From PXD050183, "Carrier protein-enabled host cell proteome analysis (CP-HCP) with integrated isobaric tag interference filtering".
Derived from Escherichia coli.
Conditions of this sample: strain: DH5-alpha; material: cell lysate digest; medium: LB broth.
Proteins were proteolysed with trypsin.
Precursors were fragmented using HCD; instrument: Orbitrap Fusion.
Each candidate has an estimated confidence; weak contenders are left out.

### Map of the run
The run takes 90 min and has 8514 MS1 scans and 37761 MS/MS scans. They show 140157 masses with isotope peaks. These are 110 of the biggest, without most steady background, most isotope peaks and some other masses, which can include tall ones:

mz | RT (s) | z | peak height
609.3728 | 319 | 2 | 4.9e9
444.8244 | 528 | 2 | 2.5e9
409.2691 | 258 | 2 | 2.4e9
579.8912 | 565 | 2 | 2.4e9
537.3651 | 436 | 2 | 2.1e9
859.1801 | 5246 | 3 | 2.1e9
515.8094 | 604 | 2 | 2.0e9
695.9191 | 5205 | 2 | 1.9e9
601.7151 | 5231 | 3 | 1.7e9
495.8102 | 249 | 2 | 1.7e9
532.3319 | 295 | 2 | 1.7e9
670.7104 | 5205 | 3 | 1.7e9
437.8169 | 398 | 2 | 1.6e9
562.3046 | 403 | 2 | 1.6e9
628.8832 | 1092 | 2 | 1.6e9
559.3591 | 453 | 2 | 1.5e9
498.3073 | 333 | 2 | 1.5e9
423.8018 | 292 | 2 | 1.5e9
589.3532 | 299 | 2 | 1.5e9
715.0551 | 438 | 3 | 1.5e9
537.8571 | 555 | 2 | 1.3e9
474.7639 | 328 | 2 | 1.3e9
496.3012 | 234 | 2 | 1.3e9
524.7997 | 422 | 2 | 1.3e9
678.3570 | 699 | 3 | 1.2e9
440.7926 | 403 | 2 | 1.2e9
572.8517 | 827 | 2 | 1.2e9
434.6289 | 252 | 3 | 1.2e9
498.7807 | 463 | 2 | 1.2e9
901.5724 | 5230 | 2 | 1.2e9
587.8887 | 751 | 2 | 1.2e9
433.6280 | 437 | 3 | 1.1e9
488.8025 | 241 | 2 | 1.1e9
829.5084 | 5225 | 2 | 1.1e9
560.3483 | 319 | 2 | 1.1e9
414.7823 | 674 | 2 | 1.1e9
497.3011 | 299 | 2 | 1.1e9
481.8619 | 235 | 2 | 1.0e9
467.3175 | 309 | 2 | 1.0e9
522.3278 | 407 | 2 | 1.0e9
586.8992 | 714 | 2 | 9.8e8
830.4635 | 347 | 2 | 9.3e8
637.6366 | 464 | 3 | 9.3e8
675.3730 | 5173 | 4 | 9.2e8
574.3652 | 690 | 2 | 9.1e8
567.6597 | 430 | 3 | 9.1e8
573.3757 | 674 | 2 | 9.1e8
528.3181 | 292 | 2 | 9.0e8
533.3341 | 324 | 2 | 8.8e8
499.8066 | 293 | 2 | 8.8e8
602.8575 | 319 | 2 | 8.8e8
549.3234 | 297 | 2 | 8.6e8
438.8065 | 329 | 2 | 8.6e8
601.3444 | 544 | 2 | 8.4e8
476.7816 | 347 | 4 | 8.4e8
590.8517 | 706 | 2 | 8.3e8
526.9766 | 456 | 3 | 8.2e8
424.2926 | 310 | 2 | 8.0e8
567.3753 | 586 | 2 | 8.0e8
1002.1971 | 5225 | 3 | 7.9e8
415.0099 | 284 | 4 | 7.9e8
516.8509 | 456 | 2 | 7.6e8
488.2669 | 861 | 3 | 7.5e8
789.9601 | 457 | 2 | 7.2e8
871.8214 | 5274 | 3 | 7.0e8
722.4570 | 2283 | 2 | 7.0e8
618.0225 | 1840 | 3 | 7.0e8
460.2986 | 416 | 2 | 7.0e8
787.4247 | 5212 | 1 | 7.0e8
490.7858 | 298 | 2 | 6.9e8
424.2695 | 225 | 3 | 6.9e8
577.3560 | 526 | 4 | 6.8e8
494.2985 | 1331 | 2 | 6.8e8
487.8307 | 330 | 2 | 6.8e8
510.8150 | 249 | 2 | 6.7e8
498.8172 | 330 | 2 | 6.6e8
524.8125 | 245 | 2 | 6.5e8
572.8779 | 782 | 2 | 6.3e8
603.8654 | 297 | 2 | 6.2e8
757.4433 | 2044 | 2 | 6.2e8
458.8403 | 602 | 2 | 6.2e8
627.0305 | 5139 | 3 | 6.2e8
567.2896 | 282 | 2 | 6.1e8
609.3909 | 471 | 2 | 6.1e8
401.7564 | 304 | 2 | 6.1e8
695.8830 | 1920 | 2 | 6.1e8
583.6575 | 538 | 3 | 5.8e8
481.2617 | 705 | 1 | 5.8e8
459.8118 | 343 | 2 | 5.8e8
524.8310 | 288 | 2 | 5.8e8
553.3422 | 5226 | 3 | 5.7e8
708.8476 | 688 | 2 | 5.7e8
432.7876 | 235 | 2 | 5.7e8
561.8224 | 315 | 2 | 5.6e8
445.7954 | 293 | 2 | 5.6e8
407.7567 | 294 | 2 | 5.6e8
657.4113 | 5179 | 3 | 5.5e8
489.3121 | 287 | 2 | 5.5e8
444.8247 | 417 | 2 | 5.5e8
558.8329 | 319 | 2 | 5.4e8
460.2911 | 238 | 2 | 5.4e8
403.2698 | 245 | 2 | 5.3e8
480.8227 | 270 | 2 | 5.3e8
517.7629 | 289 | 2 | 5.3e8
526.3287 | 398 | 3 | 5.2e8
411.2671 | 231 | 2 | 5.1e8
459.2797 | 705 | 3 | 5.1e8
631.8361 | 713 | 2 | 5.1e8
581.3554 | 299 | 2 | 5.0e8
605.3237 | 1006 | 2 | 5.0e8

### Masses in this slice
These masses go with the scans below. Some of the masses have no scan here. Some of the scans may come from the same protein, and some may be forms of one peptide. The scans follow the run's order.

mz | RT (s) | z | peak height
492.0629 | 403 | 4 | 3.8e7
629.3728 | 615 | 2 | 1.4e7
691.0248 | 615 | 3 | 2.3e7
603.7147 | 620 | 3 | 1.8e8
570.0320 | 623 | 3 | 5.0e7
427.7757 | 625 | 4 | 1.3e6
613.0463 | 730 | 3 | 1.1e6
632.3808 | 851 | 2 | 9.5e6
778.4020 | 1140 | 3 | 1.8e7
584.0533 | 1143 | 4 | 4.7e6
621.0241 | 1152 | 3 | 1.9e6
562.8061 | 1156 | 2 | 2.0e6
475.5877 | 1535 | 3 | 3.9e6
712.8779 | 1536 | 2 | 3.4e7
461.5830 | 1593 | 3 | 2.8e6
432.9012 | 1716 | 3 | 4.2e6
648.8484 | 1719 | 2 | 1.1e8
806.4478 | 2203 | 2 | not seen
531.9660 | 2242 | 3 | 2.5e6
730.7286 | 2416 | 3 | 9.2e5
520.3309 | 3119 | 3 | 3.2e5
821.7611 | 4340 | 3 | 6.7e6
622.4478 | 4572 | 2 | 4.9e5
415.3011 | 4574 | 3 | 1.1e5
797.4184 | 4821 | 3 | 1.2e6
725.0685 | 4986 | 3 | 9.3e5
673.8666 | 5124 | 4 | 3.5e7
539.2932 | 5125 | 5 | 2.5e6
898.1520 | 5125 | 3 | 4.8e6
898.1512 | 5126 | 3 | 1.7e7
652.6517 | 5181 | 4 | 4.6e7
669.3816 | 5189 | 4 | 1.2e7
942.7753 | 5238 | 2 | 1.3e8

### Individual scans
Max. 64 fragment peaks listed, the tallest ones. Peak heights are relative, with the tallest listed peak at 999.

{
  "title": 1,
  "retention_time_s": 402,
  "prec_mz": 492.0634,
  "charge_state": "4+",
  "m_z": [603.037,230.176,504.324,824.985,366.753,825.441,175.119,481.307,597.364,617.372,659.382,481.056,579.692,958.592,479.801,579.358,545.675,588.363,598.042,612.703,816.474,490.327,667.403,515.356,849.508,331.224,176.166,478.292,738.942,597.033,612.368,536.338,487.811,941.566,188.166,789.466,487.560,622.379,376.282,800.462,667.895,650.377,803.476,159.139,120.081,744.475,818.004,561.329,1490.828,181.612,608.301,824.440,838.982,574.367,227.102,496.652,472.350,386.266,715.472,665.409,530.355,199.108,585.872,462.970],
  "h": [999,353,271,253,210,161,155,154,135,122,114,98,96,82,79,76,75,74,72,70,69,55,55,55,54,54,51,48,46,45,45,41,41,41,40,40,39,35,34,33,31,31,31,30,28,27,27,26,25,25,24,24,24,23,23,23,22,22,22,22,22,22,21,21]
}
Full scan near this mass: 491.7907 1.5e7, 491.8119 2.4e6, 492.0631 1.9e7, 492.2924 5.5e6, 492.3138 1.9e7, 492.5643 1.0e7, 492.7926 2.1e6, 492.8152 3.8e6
Sequence: (tmt)-TFTAK(tmt)PETVK(tmt)R - very strong
What each peak is:
ion	m/z
b5++	504.324
y4++	366.753
y1	175.119
b7++	617.372
b8-NH3++	659.382
y6	958.592
y6++	479.801
y10+++	545.675
y2-NH3	515.356
b1	331.224
b2	478.292
p-NH3++++	487.811
y6-NH3	941.566
p-H2O++++	487.560
a4	622.379
b8++	667.895
b4	650.377
imm F	120.081
y9++	744.475
y10++	818.004
b3-H2O	561.329
y9+++	496.652
y4-NH3	715.472
int(TAK(tmt))	530.355
y8+++	462.970

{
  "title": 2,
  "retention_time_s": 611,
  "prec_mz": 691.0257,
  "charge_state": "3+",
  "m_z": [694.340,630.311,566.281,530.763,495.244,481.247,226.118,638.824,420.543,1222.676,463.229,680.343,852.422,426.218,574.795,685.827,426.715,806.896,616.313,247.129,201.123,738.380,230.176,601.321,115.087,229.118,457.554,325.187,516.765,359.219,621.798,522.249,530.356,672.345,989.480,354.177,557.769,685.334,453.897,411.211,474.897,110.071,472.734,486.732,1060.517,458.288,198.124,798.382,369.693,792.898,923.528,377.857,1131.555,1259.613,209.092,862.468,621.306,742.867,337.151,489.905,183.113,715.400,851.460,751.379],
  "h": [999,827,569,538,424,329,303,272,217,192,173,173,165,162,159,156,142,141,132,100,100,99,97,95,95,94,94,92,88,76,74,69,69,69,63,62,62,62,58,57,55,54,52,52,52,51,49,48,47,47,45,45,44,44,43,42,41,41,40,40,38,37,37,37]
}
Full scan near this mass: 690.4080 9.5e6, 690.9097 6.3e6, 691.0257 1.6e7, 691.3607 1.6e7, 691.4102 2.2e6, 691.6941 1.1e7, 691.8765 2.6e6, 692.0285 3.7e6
Sequence: (tmt)-AGNEHNHAAQQPQVLDI - very strong
What each peak is:
ion	m/z
b11++	694.340
b10++	630.311
b9++	566.281
b8++	530.763
b7++	495.244
int(QP)	226.118
b6	852.422
b11-NH3++	685.827
b6++	426.715
b13++	806.896
y2	247.129
b5	738.380
b4	601.321
y2-H2O	229.118
int(PQV)	325.187
b10-NH3++	621.798
b8-NH3++	522.249
b7	989.480
int(QQP)	354.177
b9-NH3++	557.769
b11-H2O++	685.334
imm H	110.071
b7-NH3++	486.732
b8	1060.517
int(QP-CO)	198.124
b13-NH3++	798.382
b5++	369.693
b9	1131.555
b10	1259.613
b10-H2O++	621.306
b12++	742.867

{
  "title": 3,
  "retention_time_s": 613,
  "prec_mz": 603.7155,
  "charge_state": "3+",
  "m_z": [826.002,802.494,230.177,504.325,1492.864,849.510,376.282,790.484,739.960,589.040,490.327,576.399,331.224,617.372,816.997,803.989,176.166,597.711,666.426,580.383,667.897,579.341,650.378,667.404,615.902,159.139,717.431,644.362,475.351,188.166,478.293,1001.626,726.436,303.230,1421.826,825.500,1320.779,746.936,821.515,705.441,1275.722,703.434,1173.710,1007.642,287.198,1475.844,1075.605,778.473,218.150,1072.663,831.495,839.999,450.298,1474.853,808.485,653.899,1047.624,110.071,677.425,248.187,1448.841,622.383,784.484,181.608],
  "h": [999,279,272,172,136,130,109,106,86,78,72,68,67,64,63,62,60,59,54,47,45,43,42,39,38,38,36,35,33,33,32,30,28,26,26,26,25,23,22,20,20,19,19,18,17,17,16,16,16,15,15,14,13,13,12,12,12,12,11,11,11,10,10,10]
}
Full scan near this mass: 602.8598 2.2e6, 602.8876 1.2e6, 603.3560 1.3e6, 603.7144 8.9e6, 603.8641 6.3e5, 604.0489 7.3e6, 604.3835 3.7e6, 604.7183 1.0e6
Against scan 1, this peptide measures about 156.10 Da lighter. Recurring here: scan 1's b1, b2, b4, b5++, b7++ and b8++. Shifted by that mass, divided by the ion's charge: scan 1's y6 to 802.494 (y5 here), y9++ to 666.426 (y8++ here), y10++ to 739.960 (y9++ here).
Sequence: (tmt)-TFTAK(tmt)PETVK(tmt) - very strong
What each peak is:
ion	m/z
y5	802.494
b5++	504.325
y1	376.282
y9++	739.960
y3	576.399
b1	331.224
b7++	617.372
p-H2O+++	597.711
y8++	666.426
y6++	580.383
b8++	667.897
b3	579.341
b4	650.378
y7++	615.902
b9++	717.431
y2	475.351
b2	478.293
a1	303.230
y4	705.441
b5	1007.642
a2	450.298
int(FTAK(tmt))	677.425
a4	622.383
y5-H2O	784.484

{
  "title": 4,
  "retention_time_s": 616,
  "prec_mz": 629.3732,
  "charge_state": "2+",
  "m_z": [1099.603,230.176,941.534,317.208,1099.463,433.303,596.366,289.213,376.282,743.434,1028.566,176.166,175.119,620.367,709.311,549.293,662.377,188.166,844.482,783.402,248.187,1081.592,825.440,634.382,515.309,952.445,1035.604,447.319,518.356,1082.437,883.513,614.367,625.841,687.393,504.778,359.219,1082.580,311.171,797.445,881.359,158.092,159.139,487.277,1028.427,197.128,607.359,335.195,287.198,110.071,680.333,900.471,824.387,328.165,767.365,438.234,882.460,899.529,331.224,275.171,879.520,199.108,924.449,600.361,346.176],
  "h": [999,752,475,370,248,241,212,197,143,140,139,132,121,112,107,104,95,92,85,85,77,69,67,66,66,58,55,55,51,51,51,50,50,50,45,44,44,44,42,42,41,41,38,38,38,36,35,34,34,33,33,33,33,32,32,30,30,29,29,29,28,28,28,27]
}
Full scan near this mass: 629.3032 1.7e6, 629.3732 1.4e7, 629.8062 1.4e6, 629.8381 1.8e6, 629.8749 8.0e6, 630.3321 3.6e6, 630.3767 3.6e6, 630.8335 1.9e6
Sequence: (tmt)-SPTFYGK(tmt) - very strong
What each peak is:
ion	m/z
y6	941.534
b1	317.208
y2	433.303
y3	596.366
a1	289.213
y1	376.282
y4	743.434
p-H2O++	620.367
b4	662.377
y5	844.482
b5	825.440
a4	634.382
b3	515.309
a5	797.445
b6	882.460

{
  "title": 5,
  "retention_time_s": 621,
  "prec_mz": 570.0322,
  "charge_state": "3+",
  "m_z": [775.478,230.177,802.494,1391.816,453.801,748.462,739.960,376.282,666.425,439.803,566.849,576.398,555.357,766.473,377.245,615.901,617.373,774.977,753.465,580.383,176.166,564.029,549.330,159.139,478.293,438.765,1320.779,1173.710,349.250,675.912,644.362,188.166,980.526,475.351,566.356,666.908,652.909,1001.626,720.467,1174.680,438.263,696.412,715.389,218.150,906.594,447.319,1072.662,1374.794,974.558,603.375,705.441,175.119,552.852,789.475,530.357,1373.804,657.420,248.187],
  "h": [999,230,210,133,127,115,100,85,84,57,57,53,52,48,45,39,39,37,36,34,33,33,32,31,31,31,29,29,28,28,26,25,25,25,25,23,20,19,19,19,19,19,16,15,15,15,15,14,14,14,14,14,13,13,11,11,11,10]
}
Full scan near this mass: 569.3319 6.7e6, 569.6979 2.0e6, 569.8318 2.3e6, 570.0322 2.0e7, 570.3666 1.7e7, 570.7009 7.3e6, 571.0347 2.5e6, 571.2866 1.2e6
Against scan 3, the neutral mass is about 101.05 Da lighter. The peaks in common include scan 3's y1, y2, y3, y4, y5, y6++, y7++ and y8++. Shifted by that mass, divided by the ion's charge: scan 3's b2 to 377.245 (b1 here), b3 to 478.293 (b2 here), b4 to 549.330 (b3 here), b5 to 906.594 (b4 here), b5++ to 453.801 (b4++ here).
Sequence: (tmt)-FTAK(tmt)PETVK(tmt) - very strong
What each peak is:
ion	m/z
y5	802.494
b4++	453.801
y1	376.282
y8++	666.425
b6++	566.849
y3	576.398
b1	377.245
y7++	615.901
b7++	617.373
y6++	580.383
p-H2O+++	564.029
b3	549.330
b2	478.293
a1	349.250
y2	475.351
b8++	666.908
b4	906.594
y4	705.441
int(TAK(tmt))	530.357
y8-H2O++	657.420

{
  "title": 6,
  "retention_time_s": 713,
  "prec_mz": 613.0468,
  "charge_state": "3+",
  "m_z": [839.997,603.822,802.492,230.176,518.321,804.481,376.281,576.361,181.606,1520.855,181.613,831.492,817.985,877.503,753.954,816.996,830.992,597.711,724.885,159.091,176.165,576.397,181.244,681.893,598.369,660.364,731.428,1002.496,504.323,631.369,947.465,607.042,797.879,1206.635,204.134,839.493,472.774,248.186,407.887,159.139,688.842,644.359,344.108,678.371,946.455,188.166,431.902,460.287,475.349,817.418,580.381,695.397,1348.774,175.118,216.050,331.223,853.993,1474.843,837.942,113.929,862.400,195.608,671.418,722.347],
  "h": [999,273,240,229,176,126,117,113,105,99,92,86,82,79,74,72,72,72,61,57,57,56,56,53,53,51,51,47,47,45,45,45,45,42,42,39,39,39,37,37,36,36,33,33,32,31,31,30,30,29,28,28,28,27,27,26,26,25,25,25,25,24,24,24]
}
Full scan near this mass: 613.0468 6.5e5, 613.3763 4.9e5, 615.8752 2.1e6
Against scan 3, the neutral mass is about 27.99 Da heavier. Shared peaks include that scan's b1, y1, y2, y3, y5 and y6++. Moved by the same mass, divided by the ion's charge: that scan's b4 to 678.371, b5++ to 518.321, b7++ to 631.369, b8++ to 681.893, b9++ to 731.428.
Sequence: (tmt)-TFT(fo)AK(tmt)PETVK(tmt) - strong
What each peak is:
ion	m/z
y5	802.492
b5++	518.321
y1	376.281
y9++	753.954
y3	576.397
b8++	681.893
b4-H2O	660.364
b9++	731.428
b7++	631.369
p-H2O+++	607.042
b4	678.371
y2	475.349
y6++	580.381
b1	331.223
y8-H2O++	671.418

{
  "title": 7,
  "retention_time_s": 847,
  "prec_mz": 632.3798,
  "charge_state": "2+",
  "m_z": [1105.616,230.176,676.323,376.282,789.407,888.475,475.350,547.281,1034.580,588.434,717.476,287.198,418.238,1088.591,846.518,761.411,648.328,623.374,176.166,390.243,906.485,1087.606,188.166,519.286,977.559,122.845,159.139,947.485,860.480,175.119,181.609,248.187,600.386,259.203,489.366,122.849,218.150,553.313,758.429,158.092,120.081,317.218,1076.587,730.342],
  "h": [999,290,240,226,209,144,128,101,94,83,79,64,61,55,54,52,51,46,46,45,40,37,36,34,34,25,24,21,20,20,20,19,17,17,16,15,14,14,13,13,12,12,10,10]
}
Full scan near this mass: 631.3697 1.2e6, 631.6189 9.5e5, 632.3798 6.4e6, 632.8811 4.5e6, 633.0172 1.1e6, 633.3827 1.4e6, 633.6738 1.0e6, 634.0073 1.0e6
Sequence: (tmt)-GMEEIVK(tmt) - very strong
What each peak is:
ion	m/z
b4	676.323
y1	376.282
b5	789.407
b6	888.475
y2	475.350
b3	547.281
y3	588.434
y4	717.476
b1	287.198
b2	418.238
y5	846.518
a5	761.411
a4	648.328
p-H2O++	623.374
a2	390.243
a3	519.286
y6	977.559
a6	860.480
a1	259.203

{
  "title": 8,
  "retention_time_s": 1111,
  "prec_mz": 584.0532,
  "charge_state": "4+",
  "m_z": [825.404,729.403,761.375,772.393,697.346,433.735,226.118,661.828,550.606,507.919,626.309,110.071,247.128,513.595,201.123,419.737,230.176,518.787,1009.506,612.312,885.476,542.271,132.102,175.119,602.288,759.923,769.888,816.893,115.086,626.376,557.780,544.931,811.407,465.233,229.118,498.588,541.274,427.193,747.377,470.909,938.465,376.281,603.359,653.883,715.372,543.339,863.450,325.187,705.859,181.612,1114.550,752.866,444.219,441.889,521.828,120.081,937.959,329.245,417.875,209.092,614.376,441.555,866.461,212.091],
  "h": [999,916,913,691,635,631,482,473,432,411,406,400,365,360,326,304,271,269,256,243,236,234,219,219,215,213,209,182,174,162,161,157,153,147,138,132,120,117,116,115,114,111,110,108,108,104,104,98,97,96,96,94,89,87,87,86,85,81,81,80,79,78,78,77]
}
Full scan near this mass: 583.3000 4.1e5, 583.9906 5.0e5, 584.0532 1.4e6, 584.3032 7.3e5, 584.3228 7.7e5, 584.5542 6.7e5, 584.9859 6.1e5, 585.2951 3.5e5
Relative to scan 2, this peptide measures about 262.13 Da heavier. Shared peaks include that scan's y2. Shifted by that mass, divided by the ion's charge: that scan's b4 to 863.450 (b6 here), b6 to 1114.550 (b8 here), b6++ to 557.780 (b8++ here), b7++ to 626.309 (b9++ here), b8++ to 661.828 (b10++ here).
Sequence: (tmt)-VYAGNEHNHAAQQPQVLDI - very strong
What each peak is:
ion	m/z
b13++	825.404
b12++	761.375
b11++	697.346
int(QP)	226.118
b10++	661.828
b13+++	550.606
b12+++	507.919
b9++	626.309
imm H	110.071
y2	247.128
y1	132.102
b13-NH3++	816.893
b8++	557.780
b11+++	465.233
y2-H2O	229.118
b15++ 13C	938.465
b6	863.450
int(PQV)	325.187
b8	1114.550
b12-NH3++	752.866
b10+++ 13C	441.889
b15++	937.959
b9+++	417.875
b10+++	441.555

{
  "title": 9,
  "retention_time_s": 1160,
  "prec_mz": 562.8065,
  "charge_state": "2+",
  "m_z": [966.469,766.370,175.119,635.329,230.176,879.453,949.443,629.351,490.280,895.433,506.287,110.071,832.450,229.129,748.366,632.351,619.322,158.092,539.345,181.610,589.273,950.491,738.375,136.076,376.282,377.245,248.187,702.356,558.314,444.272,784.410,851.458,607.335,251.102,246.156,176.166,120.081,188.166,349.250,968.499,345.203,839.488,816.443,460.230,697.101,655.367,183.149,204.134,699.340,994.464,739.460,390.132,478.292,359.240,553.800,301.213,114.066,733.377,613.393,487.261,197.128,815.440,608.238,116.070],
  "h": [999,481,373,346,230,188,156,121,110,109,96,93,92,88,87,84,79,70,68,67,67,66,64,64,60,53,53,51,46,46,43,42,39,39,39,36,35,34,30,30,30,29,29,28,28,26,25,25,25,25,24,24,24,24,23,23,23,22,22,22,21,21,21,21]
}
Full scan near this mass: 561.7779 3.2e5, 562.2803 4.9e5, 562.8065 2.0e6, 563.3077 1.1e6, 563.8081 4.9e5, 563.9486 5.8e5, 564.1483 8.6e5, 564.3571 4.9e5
Sequence: (tmt)-FEEMIAR - very strong
What each peak is:
ion	m/z
b4	766.370
y1	175.119
b3	635.329
b5	879.453
y4	490.280
b2	506.287
y2-NH3	229.129
y6	748.366
y5	619.322
y1-NH3	158.092
b6	950.491
a4	738.375
b1	377.245
a5	851.458
a3	607.335
y2	246.156
imm F	120.081
a1	349.250
int(EEM)	390.132
a2	478.292
y3	359.240
p-H2O++	553.800

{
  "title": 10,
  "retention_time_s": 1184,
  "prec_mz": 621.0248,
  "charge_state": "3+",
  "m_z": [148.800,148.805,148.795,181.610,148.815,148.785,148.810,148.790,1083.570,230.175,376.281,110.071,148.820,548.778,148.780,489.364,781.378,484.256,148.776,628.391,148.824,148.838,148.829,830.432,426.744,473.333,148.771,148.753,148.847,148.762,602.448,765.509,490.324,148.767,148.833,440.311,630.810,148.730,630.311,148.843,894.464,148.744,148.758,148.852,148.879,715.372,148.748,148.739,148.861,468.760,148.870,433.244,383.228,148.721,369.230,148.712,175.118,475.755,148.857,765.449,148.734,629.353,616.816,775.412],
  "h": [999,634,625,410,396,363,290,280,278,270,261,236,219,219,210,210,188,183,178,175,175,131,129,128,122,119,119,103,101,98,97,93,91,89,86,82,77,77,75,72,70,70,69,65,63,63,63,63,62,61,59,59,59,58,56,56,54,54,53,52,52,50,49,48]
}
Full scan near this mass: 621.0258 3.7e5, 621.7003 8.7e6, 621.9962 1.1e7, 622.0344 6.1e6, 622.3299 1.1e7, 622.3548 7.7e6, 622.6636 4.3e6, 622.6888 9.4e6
Sequence: (tmt)-PITSHSDEYLIK(tmt) - very strong
What each peak is:
ion	m/z
y1	376.281
imm H	110.071
b8++	548.778
y2	489.364
b7++	484.256
b4	628.391
b6++	426.744
y3	602.448
y4	765.509
b2	440.311
b9++ 13C	630.810
b9++	630.311
b5++	383.228
b5	765.449

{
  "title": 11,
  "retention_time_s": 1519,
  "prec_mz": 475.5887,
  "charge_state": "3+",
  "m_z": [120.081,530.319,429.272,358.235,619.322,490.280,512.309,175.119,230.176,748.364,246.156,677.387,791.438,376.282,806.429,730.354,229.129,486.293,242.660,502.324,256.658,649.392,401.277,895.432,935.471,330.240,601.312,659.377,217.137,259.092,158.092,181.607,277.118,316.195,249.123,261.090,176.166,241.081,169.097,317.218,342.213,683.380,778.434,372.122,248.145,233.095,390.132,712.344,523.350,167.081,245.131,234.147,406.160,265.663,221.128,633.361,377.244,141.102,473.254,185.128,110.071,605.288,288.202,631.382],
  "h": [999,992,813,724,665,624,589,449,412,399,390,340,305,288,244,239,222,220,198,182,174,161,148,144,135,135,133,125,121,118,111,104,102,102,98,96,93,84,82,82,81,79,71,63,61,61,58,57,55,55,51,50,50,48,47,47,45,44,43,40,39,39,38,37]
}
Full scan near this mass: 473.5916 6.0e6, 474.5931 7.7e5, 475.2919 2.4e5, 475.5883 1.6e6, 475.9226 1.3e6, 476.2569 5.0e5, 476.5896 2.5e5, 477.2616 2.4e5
Against scan 9, the neutral mass is about 300.15 Da heavier. Recurring here: that scan's y1, y2, y4, y5 and y6. Moved by the same mass: scan 9's b1 to 677.387 (b4 here), b2 to 806.429 (b5 here), b3 to 935.471 (b6 here).
Sequence: (tmt)-QATFEEMIAR - very strong
What each peak is:
ion	m/z
imm F	120.081
b3	530.319
b2	429.272
b1	358.235
y5	619.322
y4	490.280
b3-H2O	512.309
y1	175.119
y6	748.364
y2	246.156
b4	677.387
b5	806.429
y6-H2O	730.354
y2-NH3	229.129
a3	502.324
a4	649.392
a2	401.277
y7	895.432
b6	935.471
a1	330.240
y5-H2O	601.312
b4-H2O	659.377
int(MI-CO)	217.137
int(EE)	259.092
y1-NH3	158.092
int(FE)	277.118
int(TF)	249.123
int(EM)	261.090
int(EE-H2O)	241.081
y3-NH3	342.213
a5	778.434
int(EEM-H2O)	372.122
int(EM-CO)	233.095
int(EEM)	390.132
int(MI)	245.131
int(FEE)	406.160
int(TF-CO)	221.128
y4-NH3	473.254
int(IA)	185.128

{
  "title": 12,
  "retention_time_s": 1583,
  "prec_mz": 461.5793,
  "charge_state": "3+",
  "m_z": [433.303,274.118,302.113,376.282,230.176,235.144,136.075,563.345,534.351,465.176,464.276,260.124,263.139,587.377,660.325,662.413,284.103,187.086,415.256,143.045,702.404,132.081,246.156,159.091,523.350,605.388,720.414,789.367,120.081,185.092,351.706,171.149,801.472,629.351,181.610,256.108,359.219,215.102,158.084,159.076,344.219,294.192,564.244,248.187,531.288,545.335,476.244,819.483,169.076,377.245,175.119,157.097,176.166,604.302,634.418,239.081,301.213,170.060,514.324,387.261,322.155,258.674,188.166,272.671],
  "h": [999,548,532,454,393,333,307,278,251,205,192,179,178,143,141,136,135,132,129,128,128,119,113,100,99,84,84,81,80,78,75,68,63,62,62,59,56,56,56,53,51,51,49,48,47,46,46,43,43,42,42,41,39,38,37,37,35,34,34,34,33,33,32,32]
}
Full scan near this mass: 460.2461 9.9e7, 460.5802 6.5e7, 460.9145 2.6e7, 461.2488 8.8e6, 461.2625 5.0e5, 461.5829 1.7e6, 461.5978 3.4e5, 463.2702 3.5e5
Sequence: DWYVVDATGK(tmt) - very strong
What each peak is:
ion	m/z
y2	433.303
a2	274.118
b2	302.113
y1	376.282
int(YV-CO)	235.144
imm Y	136.075
y3	534.351
b3	465.176
int(YV)	263.139
y4-H2O	587.377
b2-H2O	284.103
y5-H2O	702.404
imm W	159.091
y4	605.388
y5	720.414
y5-H2O++	351.706
y6-H2O	801.472
int(VD)	215.102
int(TG)	159.076
y4-H2O++	294.192
b4	564.244
y6	819.483
y3-H2O++	258.674

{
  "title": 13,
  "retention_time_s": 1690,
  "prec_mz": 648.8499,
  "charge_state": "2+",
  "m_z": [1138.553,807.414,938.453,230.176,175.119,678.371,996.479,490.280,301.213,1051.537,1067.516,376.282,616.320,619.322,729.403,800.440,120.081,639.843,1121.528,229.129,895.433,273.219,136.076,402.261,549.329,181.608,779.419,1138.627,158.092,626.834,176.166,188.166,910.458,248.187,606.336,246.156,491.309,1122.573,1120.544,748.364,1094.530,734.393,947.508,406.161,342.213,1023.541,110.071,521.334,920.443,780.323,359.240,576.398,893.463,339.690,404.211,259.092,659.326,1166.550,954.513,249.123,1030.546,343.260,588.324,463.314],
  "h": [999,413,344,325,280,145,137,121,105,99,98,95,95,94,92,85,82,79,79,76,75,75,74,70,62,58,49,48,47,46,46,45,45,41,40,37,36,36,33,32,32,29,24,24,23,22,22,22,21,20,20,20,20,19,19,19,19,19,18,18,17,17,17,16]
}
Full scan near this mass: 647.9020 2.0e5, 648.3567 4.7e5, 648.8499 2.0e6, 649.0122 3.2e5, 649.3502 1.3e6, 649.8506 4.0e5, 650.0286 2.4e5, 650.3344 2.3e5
Compared with scan 11, this peptide measures about 128.06 Da lighter. The peaks in common include that scan's y1, y2, y4, y5, y6 and y7. Moved by the same mass: that scan's b4 to 549.329 (b3 here), b5 to 678.371 (b4 here), b6 to 807.414 (b5 here).
Sequence: (tmt)-ATFEEMIAR - very strong
What each peak is:
ion	m/z
b5	807.414
b6	938.453
y1	175.119
b4	678.371
y8	996.479
y4	490.280
b7	1051.537
y5	619.322
imm F	120.081
p-H2O++	639.843
y2-NH3	229.129
y7	895.433
b3	549.329
y1-NH3	158.092
a6	910.458
y2	246.156
b8	1122.573
y6	748.364
int(FEE)	406.161
y3-NH3	342.213
a7	1023.541
a3	521.334
b6-H2O	920.443
y3	359.240
int(EE)	259.092
int(TF)	249.123

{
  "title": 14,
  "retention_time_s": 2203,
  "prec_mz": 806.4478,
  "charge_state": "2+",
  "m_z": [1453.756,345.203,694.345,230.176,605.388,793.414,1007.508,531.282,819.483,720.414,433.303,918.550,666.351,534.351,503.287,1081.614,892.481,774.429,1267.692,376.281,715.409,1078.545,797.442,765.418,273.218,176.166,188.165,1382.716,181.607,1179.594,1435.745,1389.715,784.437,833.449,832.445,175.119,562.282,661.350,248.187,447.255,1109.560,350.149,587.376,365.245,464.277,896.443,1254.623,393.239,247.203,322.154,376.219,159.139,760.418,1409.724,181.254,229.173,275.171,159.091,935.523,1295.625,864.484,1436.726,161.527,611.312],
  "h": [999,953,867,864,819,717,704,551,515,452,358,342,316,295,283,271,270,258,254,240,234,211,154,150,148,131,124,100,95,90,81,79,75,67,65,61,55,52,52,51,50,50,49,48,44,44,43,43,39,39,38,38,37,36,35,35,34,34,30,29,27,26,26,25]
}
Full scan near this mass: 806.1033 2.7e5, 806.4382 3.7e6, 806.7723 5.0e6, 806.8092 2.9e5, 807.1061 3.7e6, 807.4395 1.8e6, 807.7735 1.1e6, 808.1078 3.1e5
Relative to scan 12, this peptide measures about 229.16 Da heavier. Recurring here: that scan's y1, y2, y3, y4, y5 and y6. Moved by the same mass: that scan's b2 to 531.282, b3 to 694.345, b4 to 793.414.
Sequence: (tmt)-DWYVVDATGK(tmt) - very strong
What each peak is:
ion	m/z
b1	345.203
b3	694.345
y4	605.388
b4	793.414
b6	1007.508
b2	531.282
y6	819.483
y5	720.414
y2	433.303
y7	918.550
a3	666.351
y3	534.351
a2	503.287
y8	1081.614
b5	892.481
y9	1267.692
y1	376.281
b7	1078.545
p-H2O++	797.442
a4	765.418
b8	1179.594
y4-H2O	587.376
imm W	159.091
a5	864.484

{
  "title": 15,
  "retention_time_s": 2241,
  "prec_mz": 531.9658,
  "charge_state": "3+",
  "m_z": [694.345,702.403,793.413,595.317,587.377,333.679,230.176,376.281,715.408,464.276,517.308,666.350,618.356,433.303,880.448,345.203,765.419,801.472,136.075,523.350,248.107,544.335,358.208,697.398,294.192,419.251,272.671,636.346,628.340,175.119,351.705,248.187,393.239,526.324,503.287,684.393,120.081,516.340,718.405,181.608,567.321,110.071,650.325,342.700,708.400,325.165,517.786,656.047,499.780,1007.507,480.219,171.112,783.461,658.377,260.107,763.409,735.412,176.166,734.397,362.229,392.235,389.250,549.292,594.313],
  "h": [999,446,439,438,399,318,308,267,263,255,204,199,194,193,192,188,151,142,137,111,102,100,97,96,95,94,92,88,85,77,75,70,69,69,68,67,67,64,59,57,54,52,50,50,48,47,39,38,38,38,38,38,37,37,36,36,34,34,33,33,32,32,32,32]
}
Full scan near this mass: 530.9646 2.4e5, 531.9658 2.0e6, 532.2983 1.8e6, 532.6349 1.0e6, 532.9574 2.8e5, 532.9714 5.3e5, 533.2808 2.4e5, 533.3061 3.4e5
Compared with scan 14, the neutral mass is about 18.01 Da lighter. Recurring here: that scan's b1, b3, b4, b6, y1 and y2. Moved by the same mass: that scan's y3 to 516.340, y4 to 587.377, y5 to 702.403, y6 to 801.472.
Sequence: (tmt)-DWYVVDAT(-h2o)GK(tmt) - strong
What each peak is:
ion	m/z
b3	694.345
y5	702.403
b4	793.413
y4	587.377
y1	376.281
a3	666.350
y2	433.303
b1	345.203
a4	765.419
y6	801.472
imm Y	136.075
y4++	294.192
y5++	351.705
a2	503.287
y5-H2O	684.393
y3	516.340
y5-H2O++	342.700
b6	1007.507
y6-H2O	783.461
y6-H2O++	392.235

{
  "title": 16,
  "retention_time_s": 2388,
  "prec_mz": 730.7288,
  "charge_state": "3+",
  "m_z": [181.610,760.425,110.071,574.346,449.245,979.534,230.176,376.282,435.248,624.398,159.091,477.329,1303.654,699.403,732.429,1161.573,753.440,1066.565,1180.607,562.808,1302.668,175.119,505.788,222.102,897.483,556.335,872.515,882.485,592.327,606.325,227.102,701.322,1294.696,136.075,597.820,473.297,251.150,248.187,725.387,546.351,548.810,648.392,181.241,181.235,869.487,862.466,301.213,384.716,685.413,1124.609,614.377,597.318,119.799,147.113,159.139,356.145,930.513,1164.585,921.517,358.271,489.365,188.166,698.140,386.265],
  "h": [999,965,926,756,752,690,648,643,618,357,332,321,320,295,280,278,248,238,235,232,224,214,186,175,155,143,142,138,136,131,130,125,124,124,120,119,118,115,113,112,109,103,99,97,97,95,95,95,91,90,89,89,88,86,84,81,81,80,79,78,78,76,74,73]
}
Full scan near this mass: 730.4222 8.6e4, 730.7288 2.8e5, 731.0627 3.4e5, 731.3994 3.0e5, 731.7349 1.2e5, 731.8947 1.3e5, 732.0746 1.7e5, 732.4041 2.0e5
Sequence: (tmt)-GVSTWHLNSPEEFTK(tmt) - very strong
What each peak is:
ion	m/z
b5	760.425
imm H	110.071
b4	574.346
b6++	449.245
y6	979.534
y1	376.282
y3	624.398
imm W	159.091
y2	477.329
a5	732.429
y4	753.440
y7	1066.565
y8	1180.607
b8++	562.808
b7++	505.788
b6	897.483
b4-H2O	556.335
y5	882.485
b9++	606.325
int(PE)	227.102
b9-NH3++	597.820
b3	473.297
int(HL)	251.150
a4	546.351
a6	869.487
b8	1124.609
b9-H2O++	597.318
int(PEE)	356.145
a2	358.271
b2	386.265

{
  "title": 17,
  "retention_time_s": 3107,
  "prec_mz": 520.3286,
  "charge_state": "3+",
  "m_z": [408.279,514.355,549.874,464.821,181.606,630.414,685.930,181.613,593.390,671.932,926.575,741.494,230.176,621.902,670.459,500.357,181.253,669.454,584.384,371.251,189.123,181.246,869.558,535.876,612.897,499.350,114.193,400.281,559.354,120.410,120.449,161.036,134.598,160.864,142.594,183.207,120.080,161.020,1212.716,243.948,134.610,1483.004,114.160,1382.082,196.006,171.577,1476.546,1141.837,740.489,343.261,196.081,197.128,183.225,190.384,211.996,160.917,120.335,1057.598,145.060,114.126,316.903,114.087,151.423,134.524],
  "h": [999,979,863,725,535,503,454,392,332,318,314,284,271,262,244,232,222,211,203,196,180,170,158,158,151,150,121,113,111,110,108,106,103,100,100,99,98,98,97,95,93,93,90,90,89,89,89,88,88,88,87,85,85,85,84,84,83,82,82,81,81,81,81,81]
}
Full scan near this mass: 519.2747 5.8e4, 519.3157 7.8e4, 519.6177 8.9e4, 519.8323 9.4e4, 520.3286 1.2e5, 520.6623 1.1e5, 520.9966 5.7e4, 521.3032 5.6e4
Sequence: (tmt)-IK(tmt)DLVASGQLG - very strong
What each peak is:
ion	m/z
b3++	408.279
b5++	514.355
b6++	549.874
b4++	464.821
b9++	685.930
b7++	593.390
b8++	621.902
b7-H2O++	584.384
y2	189.123
b8-H2O++	612.897
b1	343.261

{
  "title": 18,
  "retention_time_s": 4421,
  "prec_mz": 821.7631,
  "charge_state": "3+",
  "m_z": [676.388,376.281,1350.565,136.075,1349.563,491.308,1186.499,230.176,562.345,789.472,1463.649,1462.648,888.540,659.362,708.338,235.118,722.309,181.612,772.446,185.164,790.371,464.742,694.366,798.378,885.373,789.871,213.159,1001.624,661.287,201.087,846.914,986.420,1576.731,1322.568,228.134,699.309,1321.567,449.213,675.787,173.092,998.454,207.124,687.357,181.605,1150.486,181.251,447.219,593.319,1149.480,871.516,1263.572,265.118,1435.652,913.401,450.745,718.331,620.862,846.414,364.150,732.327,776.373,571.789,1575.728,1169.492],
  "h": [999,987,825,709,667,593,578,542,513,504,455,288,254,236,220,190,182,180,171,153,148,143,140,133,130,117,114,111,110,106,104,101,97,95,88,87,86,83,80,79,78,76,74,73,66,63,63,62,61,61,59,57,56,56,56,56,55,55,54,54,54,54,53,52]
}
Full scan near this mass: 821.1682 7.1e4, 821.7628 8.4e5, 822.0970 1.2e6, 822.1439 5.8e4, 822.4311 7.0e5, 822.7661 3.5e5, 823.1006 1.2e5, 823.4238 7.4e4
Sequence: AEYTPHVDTGDYIIVLNADK(tmt) - very strong
What each peak is:
ion	m/z
y4	676.388
y1	376.281
b12 13C	1350.565
imm Y	136.075
b12	1349.563
y2	491.308
b11	1186.499
y3	562.345
y5	789.472
b13 13C	1463.649
b13	1462.648
y6	888.540
y4-NH3	659.362
int(PH)	235.118
y5-NH3	772.446
int(IV-CO)	185.164
b7	798.378
int(IV)	213.159
y7	1001.624
b2	201.087
b14 13C	1576.731
a12 13C	1322.568
int(LN)	228.134
b6	699.309
a12	1321.567
int(PHVD)	449.213
a2	173.092
int(PH-CO)	207.124
y6-NH3	871.516
int(YT)	265.118
b8	913.401
b3	364.150
b14	1575.728

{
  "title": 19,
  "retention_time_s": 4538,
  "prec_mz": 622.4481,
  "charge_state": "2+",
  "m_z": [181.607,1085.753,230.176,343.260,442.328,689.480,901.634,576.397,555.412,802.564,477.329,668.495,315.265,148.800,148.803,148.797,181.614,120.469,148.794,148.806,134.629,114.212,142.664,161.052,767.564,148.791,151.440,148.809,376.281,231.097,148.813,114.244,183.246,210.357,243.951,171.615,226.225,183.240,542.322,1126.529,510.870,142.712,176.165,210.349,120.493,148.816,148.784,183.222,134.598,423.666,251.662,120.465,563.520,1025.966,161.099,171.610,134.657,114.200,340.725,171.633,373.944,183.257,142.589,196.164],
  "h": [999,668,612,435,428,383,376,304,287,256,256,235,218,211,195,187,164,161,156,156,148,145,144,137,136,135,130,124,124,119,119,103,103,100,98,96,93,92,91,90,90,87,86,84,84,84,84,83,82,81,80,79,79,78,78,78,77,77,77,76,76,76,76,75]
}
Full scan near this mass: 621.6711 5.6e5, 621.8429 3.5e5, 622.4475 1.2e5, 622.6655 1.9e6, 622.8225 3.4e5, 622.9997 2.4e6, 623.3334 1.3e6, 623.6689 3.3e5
Sequence: (tmt)-IVILVTK(tmt) - very strong
What each peak is:
ion	m/z
b1	343.260
b2	442.328
y4	689.480
y6	901.634
y3	576.397
b3	555.412
y5	802.564
y2	477.329
b4	668.495
a1	315.265
b5	767.564
y1	376.281

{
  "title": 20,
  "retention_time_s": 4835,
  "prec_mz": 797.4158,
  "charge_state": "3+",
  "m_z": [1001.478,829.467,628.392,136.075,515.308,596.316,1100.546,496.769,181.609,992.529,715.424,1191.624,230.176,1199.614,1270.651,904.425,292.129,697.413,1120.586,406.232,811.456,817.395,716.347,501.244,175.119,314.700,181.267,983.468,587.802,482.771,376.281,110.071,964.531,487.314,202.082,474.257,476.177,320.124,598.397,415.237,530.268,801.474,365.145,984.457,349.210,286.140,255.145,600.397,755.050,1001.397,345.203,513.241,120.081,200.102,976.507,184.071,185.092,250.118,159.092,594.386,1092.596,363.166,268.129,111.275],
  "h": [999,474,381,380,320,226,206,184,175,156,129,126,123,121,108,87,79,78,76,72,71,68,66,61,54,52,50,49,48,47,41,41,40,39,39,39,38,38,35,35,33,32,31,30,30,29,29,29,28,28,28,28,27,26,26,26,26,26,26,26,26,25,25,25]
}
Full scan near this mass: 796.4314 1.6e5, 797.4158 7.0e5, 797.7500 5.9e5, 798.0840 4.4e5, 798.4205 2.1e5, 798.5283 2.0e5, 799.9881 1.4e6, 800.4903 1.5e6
Sequence: (tmt)-DGIISNYQAVVPSTWNSGPR - very strong
What each peak is:
ion	m/z
y9	1001.478
b6	829.467
b4	628.392
imm Y	136.075
b3	515.308
y10	1100.546
b7	992.529
b5	715.424
b9	1191.624
y11	1199.614
y12	1270.651
y8	904.425
int(YQ)	292.129
b5-H2O	697.413
b8	1120.586
b6-H2O	811.456
y7	817.395
y6	716.347
y9++	501.244
y1	175.119
y9-H2O	983.468
a7	964.531
a3	487.314
int(SN)	202.082
y5	530.268
int(SNY)	365.145
y9-NH3	984.457
int(PST)	286.140
y2-NH3	255.145
b1	345.203
y5-NH3	513.241
y4-NH3++	200.102
int(SN-H2O)	184.071
int(PS)	185.092
imm W	159.092
int(YQA)	363.166
int(PST-H2O)	268.129

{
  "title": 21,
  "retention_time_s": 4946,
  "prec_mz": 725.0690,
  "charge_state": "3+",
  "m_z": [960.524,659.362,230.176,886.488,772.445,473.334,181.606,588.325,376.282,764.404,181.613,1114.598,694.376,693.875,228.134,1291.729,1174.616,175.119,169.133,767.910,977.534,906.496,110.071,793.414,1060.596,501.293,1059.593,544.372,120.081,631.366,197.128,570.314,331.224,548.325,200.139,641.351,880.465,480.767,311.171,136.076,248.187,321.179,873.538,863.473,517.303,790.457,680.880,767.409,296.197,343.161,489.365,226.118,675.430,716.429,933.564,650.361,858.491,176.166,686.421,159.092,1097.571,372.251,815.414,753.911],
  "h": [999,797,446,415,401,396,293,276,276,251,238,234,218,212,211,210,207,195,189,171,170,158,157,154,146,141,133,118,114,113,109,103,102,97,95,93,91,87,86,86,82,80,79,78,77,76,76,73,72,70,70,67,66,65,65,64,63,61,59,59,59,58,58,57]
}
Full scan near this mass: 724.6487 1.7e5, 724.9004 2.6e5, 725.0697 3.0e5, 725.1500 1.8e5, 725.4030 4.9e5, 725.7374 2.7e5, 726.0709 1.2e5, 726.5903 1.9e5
Sequence: (tmt)-AAESALNIDVPVNAQYIR - very strong
What each peak is:
ion	m/z
y8	960.524
b5	659.362
b7	886.488
b6	772.445
b4	588.325
y6	764.404
b9	1114.598
int(LN)	228.134
y10	1174.616
y1	175.119
int(VP-CO)	169.133
y9 13C	1060.596
b3	501.293
y9	1059.593
int(VP)	197.128
b4-H2O	570.314
int(LN-CO)	200.139
b5-H2O	641.351
y8++	480.767
int(PVN)	311.171
imm Y	136.076
y7	863.473
int(VPV)	296.197
int(NID)	343.161
y5	650.361
a7	858.491
b9-NH3	1097.571
b2	372.251

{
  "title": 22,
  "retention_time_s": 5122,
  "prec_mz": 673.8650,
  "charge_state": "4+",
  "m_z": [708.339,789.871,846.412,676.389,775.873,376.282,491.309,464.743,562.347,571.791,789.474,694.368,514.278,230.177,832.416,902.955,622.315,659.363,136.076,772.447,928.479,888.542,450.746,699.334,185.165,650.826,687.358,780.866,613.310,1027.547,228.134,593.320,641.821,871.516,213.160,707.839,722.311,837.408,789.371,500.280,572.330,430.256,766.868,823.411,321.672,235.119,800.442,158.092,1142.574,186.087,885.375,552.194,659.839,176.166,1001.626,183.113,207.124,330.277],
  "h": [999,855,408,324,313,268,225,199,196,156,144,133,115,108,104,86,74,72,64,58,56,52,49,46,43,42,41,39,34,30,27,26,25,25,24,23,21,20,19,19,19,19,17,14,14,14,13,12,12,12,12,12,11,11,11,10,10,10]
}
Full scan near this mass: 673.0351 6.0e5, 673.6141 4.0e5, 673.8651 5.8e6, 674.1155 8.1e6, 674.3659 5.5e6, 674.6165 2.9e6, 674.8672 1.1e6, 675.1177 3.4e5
Compared with scan 18, this peptide measures about 229.16 Da heavier. The peaks in common include scan 18's y1, y2, y3, y4, y5, y6 and y7. Shifted by that mass: scan 18's b2 to 430.256, b3 to 593.320, b6 to 928.479, b7 to 1027.547, b8 to 1142.574.
Sequence: (tmt)-AEYTPHVDTGDYIIVLNADK(tmt) - very strong
What each peak is:
ion	m/z
b11++	708.339
b12++	789.871
b13++	846.412
y4	676.389
y1	376.282
y2	491.309
b6++	464.743
y3	562.347
b8++	571.791
y5	789.474
b4	694.368
b7++	514.278
b14++	902.955
b9++	622.315
y4-NH3	659.363
imm Y	136.076
y5-NH3	772.447
b6	928.479
y6	888.542
b11-H2O++	699.334
int(IV-CO)	185.165
b10++	650.826
b12-H2O++	780.866
b9-H2O++	613.310
b7	1027.547
int(LN)	228.134
b3	593.320
b10-H2O++	641.821
y6-NH3	871.516
int(IV)	213.160
b13-H2O++	837.408
b2	430.256
int(PH)	235.119
int(NA-CO)	158.092
b8	1142.574
int(NA)	186.087
y7	1001.626
int(PH-CO)	207.124

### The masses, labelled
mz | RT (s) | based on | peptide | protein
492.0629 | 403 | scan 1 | (tmt)-TFTAK(tmt)PETVK(tmt)R | rplM
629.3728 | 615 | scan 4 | (tmt)-SPTFYGK(tmt) | hybC
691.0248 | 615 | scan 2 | (tmt)-AGNEHNHAAQQPQVLDI | rplM
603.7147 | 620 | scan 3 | (tmt)-TFTAK(tmt)PETVK(tmt) | rplM
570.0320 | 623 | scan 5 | (tmt)-FTAK(tmt)PETVK(tmt) | rplM
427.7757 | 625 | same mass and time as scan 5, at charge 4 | (tmt)-FTAK(tmt)PETVK(tmt) | rplM
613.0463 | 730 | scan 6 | (tmt)-TFT(fo)AK(tmt)PETVK(tmt) | rplM
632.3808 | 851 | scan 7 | (tmt)-GMEEIVK(tmt) | hybC
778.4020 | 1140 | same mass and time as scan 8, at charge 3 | (tmt)-VYAGNEHNHAAQQPQVLDI | rplM
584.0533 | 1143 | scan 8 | (tmt)-VYAGNEHNHAAQQPQVLDI | rplM
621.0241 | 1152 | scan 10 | (tmt)-PITSHSDEYLIK(tmt) | hybC
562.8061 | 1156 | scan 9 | (tmt)-FEEMIAR | rplM
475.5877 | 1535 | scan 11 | (tmt)-QATFEEMIAR | rplM
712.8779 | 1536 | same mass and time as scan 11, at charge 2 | (tmt)-QATFEEMIAR | rplM
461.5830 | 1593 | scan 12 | DWYVVDATGK(tmt) | rplM
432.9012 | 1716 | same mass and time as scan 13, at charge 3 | (tmt)-ATFEEMIAR | rplM
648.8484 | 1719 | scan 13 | (tmt)-ATFEEMIAR | rplM
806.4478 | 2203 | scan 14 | (tmt)-DWYVVDATGK(tmt) | rplM
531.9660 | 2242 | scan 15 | (tmt)-DWYVVDAT(-h2o)GK(tmt) | rplM
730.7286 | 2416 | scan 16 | (tmt)-GVSTWHLNSPEEFTK(tmt) | hybC
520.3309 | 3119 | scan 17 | (tmt)-IK(tmt)DLVASGQLG | hybC
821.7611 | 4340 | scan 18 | AEYTPHVDTGDYIIVLNADK(tmt) | rplM
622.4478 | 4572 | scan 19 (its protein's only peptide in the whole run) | (tmt)-IVILVTK(tmt) | purU (rests on one peptide)
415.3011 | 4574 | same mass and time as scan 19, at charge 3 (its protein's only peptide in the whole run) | (tmt)-IVILVTK(tmt) | purU (rests on one peptide)
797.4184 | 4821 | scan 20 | (tmt)-DGIISNYQAVVPSTWNSGPR | hybC
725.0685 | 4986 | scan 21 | (tmt)-AAESALNIDVPVNAQYIR | hybC
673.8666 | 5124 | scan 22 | (tmt)-AEYTPHVDTGDYIIVLNADK(tmt) | rplM
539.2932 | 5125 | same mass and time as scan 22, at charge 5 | (tmt)-AEYTPHVDTGDYIIVLNADK(tmt) | rplM
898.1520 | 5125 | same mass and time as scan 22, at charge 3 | (tmt)-AEYTPHVDTGDYIIVLNADK(tmt) | rplM
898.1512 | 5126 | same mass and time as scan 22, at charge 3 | (tmt)-AEYTPHVDTGDYIIVLNADK(tmt) | rplM
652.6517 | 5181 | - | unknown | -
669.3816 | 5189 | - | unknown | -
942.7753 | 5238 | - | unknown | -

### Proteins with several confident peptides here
- Scans 1, 2, 3, 5, 6, 8, 9, 11, 12, 13, 14, 15, 18 and 22: 10 peptides of Large ribosomal subunit protein uL13 (rplM, P0AA12). These scans cover residues 3-23, 42-61, 86-95 and 124-142 of its 142 residues.
- Scans 4, 7, 10, 16, 17, 20 and 21: 7 peptides of Hydrogenase-2 large chain (hybC, P0ACE1). These scans cover residues 40-46, 75-92, 136-150, 155-165, 314-325, 367-373 and 490-509 of its 567 residues.